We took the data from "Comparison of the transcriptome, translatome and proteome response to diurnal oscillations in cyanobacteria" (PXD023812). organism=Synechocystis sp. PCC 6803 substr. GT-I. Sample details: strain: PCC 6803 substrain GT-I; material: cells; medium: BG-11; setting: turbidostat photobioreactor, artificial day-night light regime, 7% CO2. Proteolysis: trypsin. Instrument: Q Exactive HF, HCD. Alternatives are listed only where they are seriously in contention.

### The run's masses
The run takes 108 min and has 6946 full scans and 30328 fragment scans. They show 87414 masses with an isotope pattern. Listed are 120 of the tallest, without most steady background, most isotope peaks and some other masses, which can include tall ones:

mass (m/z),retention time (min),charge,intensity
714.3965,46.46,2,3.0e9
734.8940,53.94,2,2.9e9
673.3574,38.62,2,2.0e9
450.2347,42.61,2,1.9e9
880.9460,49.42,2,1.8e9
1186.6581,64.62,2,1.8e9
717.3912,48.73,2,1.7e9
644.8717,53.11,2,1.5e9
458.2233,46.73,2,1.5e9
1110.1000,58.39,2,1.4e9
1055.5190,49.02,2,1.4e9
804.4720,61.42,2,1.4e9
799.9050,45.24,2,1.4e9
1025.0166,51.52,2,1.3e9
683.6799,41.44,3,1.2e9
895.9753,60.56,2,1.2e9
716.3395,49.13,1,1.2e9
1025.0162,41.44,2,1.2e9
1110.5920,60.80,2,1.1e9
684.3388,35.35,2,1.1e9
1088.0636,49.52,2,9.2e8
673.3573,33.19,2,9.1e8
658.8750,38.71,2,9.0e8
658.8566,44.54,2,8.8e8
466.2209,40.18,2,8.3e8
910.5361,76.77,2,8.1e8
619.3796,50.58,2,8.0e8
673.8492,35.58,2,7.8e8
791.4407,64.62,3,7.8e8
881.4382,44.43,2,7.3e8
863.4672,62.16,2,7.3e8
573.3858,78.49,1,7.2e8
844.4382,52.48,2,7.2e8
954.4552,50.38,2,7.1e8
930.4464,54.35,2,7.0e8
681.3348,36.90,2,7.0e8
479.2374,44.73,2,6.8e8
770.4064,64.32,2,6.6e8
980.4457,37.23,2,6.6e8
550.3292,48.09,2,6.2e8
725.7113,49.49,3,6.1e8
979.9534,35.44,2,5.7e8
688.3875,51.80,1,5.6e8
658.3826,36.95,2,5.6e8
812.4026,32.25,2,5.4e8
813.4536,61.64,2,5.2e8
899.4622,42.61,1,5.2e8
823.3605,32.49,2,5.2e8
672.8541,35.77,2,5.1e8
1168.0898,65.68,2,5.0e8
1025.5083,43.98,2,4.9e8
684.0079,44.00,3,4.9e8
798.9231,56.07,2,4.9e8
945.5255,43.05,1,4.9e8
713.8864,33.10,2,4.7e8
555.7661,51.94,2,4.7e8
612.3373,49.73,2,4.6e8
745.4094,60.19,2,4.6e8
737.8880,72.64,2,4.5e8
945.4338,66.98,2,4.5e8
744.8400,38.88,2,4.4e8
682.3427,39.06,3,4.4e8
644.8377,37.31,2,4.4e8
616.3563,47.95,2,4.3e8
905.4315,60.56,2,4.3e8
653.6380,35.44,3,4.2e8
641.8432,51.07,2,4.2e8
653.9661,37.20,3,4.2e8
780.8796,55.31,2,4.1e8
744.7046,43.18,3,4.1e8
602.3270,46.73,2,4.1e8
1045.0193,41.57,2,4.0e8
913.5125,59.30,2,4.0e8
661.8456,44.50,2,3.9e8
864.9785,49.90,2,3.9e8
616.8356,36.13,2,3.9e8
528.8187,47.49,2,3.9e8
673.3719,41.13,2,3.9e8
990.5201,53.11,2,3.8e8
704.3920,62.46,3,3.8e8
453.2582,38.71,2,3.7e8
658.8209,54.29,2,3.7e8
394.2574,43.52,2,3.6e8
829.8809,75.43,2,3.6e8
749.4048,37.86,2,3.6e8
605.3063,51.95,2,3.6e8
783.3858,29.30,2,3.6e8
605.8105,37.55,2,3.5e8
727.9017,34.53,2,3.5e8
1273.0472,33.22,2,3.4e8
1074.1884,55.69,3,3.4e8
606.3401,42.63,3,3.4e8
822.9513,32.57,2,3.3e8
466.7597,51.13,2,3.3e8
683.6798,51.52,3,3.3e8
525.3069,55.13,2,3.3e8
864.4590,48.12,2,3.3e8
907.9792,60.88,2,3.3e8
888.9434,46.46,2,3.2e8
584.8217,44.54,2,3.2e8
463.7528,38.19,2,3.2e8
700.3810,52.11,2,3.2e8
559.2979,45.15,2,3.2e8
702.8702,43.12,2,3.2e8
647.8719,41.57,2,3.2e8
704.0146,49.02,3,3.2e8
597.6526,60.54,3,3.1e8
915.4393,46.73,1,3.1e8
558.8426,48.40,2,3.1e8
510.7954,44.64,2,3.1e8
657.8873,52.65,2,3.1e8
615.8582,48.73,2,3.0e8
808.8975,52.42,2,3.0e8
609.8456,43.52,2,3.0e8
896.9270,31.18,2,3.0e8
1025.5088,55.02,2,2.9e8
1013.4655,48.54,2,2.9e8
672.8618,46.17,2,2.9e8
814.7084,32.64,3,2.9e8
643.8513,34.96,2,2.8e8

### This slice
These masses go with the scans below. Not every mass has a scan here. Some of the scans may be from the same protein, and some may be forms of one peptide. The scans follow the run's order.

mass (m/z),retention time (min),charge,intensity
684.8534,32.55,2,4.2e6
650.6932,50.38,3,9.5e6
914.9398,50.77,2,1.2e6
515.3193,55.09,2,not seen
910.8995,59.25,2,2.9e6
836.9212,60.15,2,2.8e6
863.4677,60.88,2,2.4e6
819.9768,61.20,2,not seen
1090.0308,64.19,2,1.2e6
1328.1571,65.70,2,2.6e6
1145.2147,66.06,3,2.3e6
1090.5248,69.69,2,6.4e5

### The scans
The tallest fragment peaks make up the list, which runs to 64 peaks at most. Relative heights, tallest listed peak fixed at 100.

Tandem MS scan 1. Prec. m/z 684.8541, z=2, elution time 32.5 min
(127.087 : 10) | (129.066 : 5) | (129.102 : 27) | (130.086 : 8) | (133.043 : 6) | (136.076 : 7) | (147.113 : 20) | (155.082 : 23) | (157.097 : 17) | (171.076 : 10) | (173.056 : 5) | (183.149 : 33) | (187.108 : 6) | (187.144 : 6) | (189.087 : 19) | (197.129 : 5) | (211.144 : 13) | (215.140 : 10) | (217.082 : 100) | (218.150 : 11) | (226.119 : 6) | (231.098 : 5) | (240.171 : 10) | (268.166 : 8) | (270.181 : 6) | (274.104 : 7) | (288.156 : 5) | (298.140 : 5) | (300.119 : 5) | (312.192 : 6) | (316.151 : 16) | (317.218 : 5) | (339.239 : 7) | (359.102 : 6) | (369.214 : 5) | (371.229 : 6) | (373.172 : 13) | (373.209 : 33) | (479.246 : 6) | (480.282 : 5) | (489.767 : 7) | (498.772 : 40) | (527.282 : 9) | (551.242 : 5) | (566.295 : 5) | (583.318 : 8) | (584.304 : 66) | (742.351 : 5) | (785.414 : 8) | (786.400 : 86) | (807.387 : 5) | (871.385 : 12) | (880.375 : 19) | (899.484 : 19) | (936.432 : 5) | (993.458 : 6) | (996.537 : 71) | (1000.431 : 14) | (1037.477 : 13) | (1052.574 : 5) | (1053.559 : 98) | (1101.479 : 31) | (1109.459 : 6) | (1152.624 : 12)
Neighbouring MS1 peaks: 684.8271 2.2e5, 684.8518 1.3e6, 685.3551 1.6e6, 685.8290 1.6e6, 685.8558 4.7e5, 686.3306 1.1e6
Labelled peaks:
y(1)	147.113
y(3)	373.209
y(5)	584.304
y(7)	786.400
y(8)	899.484
y(9)	996.537
y(9) 2+	498.772
y(10)	1053.559
y(10) 2+	527.282
y(11)	1152.624
b(2)	217.082
b(3)	316.151
b(4)	373.172
y(1)-H2O	129.102
y(1)-NH3	130.086
y(9)-H2O 2+	489.767
b(3)-H2O	298.140
a(2)	189.087
a(3)	288.156
internal GP-CO	127.087
internal GP	155.082
internal VG	157.097
internal PI-CO	183.149
internal IT-CO	187.144
internal IT-H2O	197.129
internal PI	211.144
internal IT	215.140
internal GPI	268.166
internal PIT	312.192
internal GPIT	369.214
Proposed sequence: TDVGPITTPNPQ(deam)K [very likely]

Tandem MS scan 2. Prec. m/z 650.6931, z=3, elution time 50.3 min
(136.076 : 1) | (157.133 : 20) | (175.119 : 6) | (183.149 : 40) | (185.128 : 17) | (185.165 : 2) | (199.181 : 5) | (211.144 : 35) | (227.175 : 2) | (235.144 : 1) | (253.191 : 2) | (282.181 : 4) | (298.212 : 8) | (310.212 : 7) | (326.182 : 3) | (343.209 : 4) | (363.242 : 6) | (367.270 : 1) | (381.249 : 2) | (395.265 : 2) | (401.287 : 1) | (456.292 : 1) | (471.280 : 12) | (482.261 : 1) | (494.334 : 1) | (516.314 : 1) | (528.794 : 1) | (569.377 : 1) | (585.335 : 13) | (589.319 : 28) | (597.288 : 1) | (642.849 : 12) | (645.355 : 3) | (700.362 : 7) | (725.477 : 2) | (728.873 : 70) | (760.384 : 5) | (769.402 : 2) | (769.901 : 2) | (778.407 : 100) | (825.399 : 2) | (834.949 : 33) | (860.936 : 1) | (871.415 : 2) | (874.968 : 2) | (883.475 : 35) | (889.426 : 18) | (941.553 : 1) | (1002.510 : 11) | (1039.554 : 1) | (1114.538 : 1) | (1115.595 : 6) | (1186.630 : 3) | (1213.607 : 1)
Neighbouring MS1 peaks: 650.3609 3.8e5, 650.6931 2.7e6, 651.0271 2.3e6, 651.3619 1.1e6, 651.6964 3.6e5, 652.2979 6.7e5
Labelled peaks:
y(1)	175.119
y(3)	343.209
y(4)	456.292
y(5)	569.377
y(6)	725.477
y(6) 2+	363.242
y(8)	941.553
y(8) 2+	471.280
y(9) 2+	528.794
y(10) 2+	585.335
y(11) 2+	642.849
y(12) 2+	700.362
y(13) 2+	728.873
y(14) 2+	778.407
y(15) 2+	834.949
y(16) 2+	883.475
y(16) 3+	589.319
b(2)	185.128
b(3)	282.181
b(4)	395.265
b(5)	494.334
y(3)-NH3	326.182
y(9)-NH3	1039.554
y(14)-H2O 2+	769.402
y(14)-NH3 2+	769.901
y(16)-NH3 2+	874.968
a(2)	157.133
a(4)	367.270
internal LP-CO	183.149
internal II-CO	199.181
internal LP	211.144
internal II	227.175
internal PLV	310.212
internal PLVGD	482.261
internal PLVGDD	597.288
Proposed sequence: ALPLVGDDIDTDRIIPAR [near certain]

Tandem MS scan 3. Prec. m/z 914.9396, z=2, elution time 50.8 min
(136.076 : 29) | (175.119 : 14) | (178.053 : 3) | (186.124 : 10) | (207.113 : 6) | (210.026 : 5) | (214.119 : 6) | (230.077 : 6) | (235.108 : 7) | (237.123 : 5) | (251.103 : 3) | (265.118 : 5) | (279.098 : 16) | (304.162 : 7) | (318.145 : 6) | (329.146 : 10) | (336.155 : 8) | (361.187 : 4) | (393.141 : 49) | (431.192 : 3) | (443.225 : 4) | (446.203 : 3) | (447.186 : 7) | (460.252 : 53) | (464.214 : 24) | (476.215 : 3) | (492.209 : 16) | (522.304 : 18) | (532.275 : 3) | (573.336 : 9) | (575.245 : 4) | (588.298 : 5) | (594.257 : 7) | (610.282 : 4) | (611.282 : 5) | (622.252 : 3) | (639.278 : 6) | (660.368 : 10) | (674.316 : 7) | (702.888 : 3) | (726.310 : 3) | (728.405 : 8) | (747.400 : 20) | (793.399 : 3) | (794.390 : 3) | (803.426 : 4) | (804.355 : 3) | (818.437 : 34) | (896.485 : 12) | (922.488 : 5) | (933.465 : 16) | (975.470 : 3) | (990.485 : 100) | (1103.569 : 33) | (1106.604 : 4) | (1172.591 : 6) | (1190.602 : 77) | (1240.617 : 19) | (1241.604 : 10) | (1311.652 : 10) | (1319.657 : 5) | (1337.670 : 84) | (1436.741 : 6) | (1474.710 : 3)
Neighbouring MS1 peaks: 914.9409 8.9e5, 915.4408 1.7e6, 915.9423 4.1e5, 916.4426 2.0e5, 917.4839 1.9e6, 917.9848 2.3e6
Labelled peaks:
y(1)	175.119
y(4)	460.252
y(5)	573.336
y(6)	660.368
y(7)	747.400
y(8)	818.437
y(9)	933.465
y(10)	990.485
y(11)	1103.569
y(12)	1190.602
y(13)	1337.670
y(14)	1436.741
b(2)	279.098
b(3)	393.141
b(4)	492.209
b(5)	639.278
b(6)	726.310
y(4)-NH3	443.225
y(12)-H2O	1172.591
y(13)-H2O	1319.657
b(5)-NH3	622.252
a(2)	251.103
a(4)	464.214
a(5)	611.282
internal NV-CO	186.124
internal FS-CO	207.113
internal NV	214.119
internal DN	230.077
internal FS	235.108
internal DNV	329.146
internal NVF	361.187
internal DNVF	476.215
imm. Y	136.076
Proposed sequence: YDNVFSLGDASSLPTSR [near certain]

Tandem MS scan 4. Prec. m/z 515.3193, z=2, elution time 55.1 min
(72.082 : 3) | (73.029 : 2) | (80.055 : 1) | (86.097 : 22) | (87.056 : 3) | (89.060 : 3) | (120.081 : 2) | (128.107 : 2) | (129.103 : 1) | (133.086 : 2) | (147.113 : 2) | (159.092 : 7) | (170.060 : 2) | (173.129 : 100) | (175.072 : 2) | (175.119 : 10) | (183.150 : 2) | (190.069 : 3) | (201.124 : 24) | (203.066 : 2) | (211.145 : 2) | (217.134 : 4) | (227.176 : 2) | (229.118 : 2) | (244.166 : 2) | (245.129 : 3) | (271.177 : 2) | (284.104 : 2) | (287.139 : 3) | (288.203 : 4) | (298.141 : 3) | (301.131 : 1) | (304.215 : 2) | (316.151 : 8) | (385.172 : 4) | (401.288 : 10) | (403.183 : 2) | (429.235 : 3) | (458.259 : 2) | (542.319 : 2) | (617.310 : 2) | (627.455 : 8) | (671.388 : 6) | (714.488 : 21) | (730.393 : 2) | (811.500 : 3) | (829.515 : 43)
Labelled peaks:
y(1)	175.119
y(2)	288.203
y(3)	401.288
y(5)	627.455
y(6)	714.488
y(7)	829.515
b(2)	201.124
b(3)	316.151
b(4)	403.183
y(2)-NH3	271.177
y(7)-H2O	811.500
b(3)-H2O	298.141
b(4)-H2O	385.172
a(2)	173.129
internal DS-CO	175.072
internal DS	203.066
internal LI	227.176
internal LD	229.118
internal LDSL	429.235
imm. L/I	86.097
Proposed sequence: SLDSLILLR [near certain]

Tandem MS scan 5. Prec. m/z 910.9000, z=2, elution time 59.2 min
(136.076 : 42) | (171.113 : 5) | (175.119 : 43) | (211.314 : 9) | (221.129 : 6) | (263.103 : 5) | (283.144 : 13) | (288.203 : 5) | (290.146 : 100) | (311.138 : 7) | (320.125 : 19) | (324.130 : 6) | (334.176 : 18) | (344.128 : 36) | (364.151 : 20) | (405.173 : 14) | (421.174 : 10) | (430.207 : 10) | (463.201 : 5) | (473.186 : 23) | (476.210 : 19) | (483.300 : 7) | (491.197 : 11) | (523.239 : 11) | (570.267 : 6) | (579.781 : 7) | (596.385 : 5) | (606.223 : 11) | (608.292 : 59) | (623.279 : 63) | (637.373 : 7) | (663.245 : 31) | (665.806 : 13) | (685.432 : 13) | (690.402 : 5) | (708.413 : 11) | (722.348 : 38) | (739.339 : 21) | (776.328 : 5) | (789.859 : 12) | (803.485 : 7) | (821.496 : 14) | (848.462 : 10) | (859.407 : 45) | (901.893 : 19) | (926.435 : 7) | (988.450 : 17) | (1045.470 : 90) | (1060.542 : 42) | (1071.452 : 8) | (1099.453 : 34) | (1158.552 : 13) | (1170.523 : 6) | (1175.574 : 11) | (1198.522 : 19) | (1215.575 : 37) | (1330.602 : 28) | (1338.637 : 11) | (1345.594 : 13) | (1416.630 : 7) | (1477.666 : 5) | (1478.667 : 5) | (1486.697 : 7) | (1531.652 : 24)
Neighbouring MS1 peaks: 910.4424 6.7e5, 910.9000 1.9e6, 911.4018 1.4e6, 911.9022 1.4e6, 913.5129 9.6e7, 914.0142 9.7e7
Labelled peaks:
y(1)	175.119
y(2)	290.146
y(3)	405.173
y(4)	476.210
y(5)	623.279
y(6)	722.348
y(7)	859.407
y(8)	988.450
y(9)	1045.470
y(9) 2+	523.239
y(10)	1158.552
y(10) 2+	579.781
y(11)	1215.575
y(11) 2+	608.292
y(12)	1330.602
y(12) 2+	665.806
y(13)	1477.666
y(13) 2+	739.339
y(14) 2+	789.859
b(3)	344.128
b(4)	491.197
b(5)	606.223
b(6)	663.245
b(7)	776.328
b(10)	1099.453
b(11)	1198.522
b(12)	1345.594
b(13)	1416.630
b(14)	1531.652
b(4)-H2O	473.186
a(4)	463.201
a(10)	1071.452
a(11)	1170.523
parent-H2O 2+	901.893
internal GL	171.113
internal FD	263.103
internal FDG	320.125
internal GEH	324.130
internal TFD	364.151
internal TFDG	421.174
y(13) isotope	1478.667
Proposed sequence: C(pyrocam)VTFDGLGEHVFADDR [likely]

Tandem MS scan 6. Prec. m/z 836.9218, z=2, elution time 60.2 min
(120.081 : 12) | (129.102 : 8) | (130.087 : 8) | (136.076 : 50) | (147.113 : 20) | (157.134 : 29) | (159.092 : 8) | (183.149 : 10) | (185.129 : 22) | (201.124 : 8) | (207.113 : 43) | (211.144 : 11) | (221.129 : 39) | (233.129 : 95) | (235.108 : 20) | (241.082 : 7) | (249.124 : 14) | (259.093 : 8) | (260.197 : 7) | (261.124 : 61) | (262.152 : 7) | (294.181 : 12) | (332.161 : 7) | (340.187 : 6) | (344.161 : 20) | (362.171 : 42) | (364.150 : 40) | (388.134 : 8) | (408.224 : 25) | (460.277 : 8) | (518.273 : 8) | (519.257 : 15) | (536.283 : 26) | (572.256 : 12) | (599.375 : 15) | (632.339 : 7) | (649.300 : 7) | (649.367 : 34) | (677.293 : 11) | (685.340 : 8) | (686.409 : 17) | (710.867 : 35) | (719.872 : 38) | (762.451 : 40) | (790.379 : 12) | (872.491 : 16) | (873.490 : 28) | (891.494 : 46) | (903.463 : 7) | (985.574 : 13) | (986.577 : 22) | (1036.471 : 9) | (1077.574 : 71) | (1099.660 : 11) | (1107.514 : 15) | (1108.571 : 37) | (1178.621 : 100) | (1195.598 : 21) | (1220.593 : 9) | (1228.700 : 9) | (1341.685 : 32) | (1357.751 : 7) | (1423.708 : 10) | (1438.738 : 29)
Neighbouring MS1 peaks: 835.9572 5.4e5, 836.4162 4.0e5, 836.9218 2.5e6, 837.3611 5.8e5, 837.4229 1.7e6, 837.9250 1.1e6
Labelled peaks:
y(1)	147.113
y(2)	294.181
y(3)	408.224
y(4)	536.283
y(5)	649.367
y(6)	762.451
y(7)	891.494
y(8)	1077.574
y(9)	1178.621
y(10)	1341.685
y(11)	1438.738
y(11) 2+	719.872
b(2)	235.108
b(3)	332.161
y(1)-H2O	129.102
y(1)-NH3	130.087
y(4)-H2O	518.273
y(4)-NH3	519.257
y(5)-NH3	632.339
y(7)-H2O	873.490
y(11)-H2O 2+	710.867
a(2)	207.113
internal PY-CO	233.129
internal PY	261.124
internal PYT-H2O	344.161
internal PYT	362.171
internal PYTWE	677.293
internal PYTWEL	790.379
imm. F	120.081
imm. Y	136.076
imm. W	159.092
Proposed sequence: YAPYTWELLQNFK [near certain]
Another precursor seems to contribute: AIEEEIIWSPELLK, charge 2, m/z 835.46; its peaks: b(2) 185.129, y(2) 260.197, b(5) 572.256, y(5) 599.375, b(6) 685.340, y(6) 686.409, y(7) 872.491, y(8) 985.574

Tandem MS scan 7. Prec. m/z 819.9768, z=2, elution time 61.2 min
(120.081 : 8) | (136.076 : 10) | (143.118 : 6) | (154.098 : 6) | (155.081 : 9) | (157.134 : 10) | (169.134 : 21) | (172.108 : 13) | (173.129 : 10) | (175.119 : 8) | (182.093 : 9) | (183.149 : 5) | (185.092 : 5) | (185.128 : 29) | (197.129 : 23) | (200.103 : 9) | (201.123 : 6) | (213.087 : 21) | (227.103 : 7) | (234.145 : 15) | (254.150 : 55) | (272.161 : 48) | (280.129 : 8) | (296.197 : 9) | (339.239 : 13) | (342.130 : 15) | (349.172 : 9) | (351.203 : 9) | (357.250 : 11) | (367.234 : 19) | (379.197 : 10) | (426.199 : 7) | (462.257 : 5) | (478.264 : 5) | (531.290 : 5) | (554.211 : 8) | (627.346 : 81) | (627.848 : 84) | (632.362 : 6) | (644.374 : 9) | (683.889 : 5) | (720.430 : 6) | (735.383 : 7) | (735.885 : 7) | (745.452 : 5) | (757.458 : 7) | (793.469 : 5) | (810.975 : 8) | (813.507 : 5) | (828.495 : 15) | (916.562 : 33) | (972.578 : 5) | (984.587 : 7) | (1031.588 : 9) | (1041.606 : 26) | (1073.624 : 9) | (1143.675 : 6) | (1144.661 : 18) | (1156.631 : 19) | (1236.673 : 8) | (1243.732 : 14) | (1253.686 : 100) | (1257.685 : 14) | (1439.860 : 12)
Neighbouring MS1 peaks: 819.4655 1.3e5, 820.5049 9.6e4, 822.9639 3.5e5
Labelled peaks:
y(2)	234.145
y(3)	349.172
y(4)	462.257
y(6)	632.362
y(7)	745.452
y(9)	972.578
y(10)	1073.624
y(11)	1144.661
y(12)	1243.732
y(14)	1439.860
y(14) 2+	720.430
b(2)	200.103
b(2)-H2O	182.093
b(3)-NH3	280.129
b(4)-NH3	379.197
b(5)-NH3	478.264
a(2)	172.108
parent-H2O 2+	810.975
Proposed sequence: QAPVVATNLLGLLN(deam)SK [near certain]

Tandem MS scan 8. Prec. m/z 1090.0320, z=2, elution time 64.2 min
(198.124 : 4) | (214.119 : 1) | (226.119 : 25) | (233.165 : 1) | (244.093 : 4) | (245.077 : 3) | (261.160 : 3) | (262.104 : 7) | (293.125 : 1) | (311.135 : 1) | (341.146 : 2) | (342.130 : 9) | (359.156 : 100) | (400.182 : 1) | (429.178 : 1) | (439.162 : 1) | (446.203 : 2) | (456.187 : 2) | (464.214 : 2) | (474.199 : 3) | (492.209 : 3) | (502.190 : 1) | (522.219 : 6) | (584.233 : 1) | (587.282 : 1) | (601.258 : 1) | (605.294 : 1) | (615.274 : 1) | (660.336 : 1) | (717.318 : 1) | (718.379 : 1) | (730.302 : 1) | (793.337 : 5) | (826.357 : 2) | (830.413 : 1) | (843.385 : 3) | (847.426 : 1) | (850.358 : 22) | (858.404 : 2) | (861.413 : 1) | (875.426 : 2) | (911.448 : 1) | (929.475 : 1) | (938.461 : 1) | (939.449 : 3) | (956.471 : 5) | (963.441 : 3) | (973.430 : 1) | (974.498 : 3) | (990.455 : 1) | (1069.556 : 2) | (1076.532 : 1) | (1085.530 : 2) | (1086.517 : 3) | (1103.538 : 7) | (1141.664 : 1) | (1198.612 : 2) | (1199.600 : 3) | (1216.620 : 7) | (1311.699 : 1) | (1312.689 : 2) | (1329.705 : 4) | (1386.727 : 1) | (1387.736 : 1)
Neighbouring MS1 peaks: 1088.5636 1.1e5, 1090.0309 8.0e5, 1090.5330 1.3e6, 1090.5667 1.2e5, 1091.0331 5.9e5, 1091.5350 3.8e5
Labelled peaks:
y(2)	262.104
y(3)	359.156
y(4)	522.219
y(7)	793.337
y(8)	850.358
y(9)	963.441
y(10)	1076.532
b(2)	261.160
b(6)	660.336
b(8)	875.426
b(9)	974.498
b(10)	1103.538
b(11)	1216.620
b(12)	1329.705
b(13)	1386.727
y(2)-H2O	244.093
y(2)-NH3	245.077
y(3)-H2O	341.146
y(3)-NH3	342.130
b(8)-NH3	858.404
b(10)-H2O	1085.530
b(10)-NH3	1086.517
b(11)-H2O	1198.612
b(11)-NH3	1199.600
b(12)-H2O	1311.699
b(12)-NH3	1312.689
a(2)	233.165
a(8)	847.426
internal PQ-CO	198.124
internal PQ	226.119
internal IGND	400.182
b(13) isotope	1387.736
Proposed sequence: FLIGNDSQVELIGPSSYPQD [near certain]

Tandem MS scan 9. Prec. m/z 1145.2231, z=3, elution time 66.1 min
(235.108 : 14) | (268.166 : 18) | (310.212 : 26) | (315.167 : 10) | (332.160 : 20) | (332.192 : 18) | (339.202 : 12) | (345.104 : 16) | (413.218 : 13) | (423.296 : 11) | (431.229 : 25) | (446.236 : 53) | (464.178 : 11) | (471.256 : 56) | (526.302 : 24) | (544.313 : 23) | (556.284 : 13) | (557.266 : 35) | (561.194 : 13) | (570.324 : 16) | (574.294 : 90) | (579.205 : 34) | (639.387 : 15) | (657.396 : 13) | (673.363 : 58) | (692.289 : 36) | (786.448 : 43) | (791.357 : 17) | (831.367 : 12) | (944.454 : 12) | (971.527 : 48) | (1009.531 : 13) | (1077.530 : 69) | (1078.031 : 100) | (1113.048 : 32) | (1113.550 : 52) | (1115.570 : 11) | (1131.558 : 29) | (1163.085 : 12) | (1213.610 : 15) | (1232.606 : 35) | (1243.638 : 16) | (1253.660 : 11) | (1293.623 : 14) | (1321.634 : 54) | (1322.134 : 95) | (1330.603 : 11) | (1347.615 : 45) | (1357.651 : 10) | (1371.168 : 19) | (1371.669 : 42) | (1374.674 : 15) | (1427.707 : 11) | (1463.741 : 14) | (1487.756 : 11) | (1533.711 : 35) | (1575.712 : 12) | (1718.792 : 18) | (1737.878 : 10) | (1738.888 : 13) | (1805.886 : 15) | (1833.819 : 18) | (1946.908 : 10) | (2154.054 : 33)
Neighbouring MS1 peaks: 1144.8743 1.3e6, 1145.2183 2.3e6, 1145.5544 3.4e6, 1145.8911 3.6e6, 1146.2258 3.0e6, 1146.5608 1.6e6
Labelled peaks:
y(3)	332.192
y(4)	446.236
y(5)	574.294
y(6)	673.363
y(7)	786.448
y(9)	971.527
y(10)	1131.558
y(11)	1232.606
y(13)	1533.711
y(15)	1718.792
y(16)	1833.819
y(17)	1946.908
b(2)	235.108
b(3)	332.160
b(4)	431.229
b(5)	544.313
b(6)	657.396
b(11)	1115.570
b(12)	1243.638
b(13)	1374.674
b(14)	1487.756
y(3)-NH3	315.167
y(5)-NH3	557.266
y(12)-NH3	1330.603
b(4)-H2O	413.218
b(5)-H2O	526.302
b(6)-H2O	639.387
b(13)-NH3	1357.651
internal PVI	310.212
internal PVIL	423.296
Proposed sequence: SFPVILSDGAQQMLLDGQWDTC(cam)GQLVQNQGK [near certain]

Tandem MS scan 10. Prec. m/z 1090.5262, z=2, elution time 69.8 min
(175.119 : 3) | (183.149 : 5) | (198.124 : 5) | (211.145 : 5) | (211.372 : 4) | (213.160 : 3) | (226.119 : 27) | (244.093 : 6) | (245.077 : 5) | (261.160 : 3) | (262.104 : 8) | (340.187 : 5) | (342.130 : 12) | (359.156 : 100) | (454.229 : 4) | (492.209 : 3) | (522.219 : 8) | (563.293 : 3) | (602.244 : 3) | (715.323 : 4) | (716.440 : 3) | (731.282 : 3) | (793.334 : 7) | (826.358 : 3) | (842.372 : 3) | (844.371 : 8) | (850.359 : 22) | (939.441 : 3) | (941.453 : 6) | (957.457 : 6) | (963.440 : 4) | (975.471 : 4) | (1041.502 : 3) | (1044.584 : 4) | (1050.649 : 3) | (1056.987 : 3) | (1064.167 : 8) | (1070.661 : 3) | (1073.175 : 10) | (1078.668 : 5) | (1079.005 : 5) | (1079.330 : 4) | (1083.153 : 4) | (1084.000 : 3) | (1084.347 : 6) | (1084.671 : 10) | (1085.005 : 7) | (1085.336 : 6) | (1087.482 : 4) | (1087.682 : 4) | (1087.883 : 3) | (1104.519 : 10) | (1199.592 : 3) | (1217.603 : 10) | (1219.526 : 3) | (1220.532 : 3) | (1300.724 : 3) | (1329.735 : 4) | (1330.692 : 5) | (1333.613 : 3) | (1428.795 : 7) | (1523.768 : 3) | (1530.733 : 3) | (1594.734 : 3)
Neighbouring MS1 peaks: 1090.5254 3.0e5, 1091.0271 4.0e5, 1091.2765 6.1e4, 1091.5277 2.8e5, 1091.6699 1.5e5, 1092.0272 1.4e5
Relative to scan 8, the neutral mass is about 0.99 Da heavier. The peaks in common include scan 8's b(2), y(2), y(3), y(4), y(7), y(8) and y(9). Moved by the same mass: scan 8's b(9) to 975.471, b(10) to 1104.519, b(11) to 1217.603, b(12) to 1330.692.
Labelled peaks:
y(2)	262.104
y(3)	359.156
y(4)	522.219
y(7)	793.334
y(8)	850.359
y(9)	963.440
b(2)	261.160
b(9)	975.471
b(10)	1104.519
b(11)	1217.603
b(12)	1330.692
y(2)-H2O	244.093
y(2)-NH3	245.077
y(3)-NH3	342.130
b(9)-H2O	957.457
b(10)-NH3	1087.482
b(11)-H2O	1199.592
internal PQ-CO	198.124
internal PQ	226.119
Proposed sequence: FLIGN(deam)DSQVELIGPSSYPQD [likely]; or FLIGNDSQ(deam)VELIGPSSYPQD [long shot]
The doubt is over which residue is modified.

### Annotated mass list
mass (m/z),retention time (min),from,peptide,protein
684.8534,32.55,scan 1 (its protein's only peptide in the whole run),TDVGPITTPNPQ(deam)K,Slr0483 protein (Q55176) (rests on one peptide)
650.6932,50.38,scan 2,ALPLVGDDIDTDRIIPAR,leuD
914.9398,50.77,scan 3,YDNVFSLGDASSLPTSR,Slr0876 protein (P73556)
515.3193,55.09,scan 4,SLDSLILLR,rfbA
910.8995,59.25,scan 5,C(pyrocam)VTFDGLGEHVFADDR (uncertain),"leuD, if the peptide is right"
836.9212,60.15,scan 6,YAPYTWELLQNFK,Slr0876 protein (P73556)
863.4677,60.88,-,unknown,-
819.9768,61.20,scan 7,QAPVVATNLLGLLN(deam)SK,Slr0876 protein (P73556)
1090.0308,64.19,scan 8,FLIGNDSQVELIGPSSYPQD,rfbA
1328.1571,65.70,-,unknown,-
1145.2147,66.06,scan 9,SFPVILSDGAQQMLLDGQWDTC(cam)GQLVQNQGK,leuD
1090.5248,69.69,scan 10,FLIGN(deam)DSQVELIGPSSYPQD (uncertain),"rfbA, if the peptide is right"

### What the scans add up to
- Scans 2 and 9: 2 peptides of 3-isopropylmalate dehydratase small subunit (leuD, P74207). These scans cover residues 11-28 and 152-182 of its 200 residues. Scan 5 may belong here too.
- Scans 3, 6 and 7: 3 peptides of Slr0876 protein (slr0876, P73556). These scans cover residues 136-148, 289-305 and 313-328 of its 409 residues.
- Scans 4 and 8: 2 peptides of Glucose-1-phosphate thymidylyltransferase (rfbA, Q55689). These scans cover residues 154-162 and 374-393 of its 393 residues. Scan 10 may belong here too.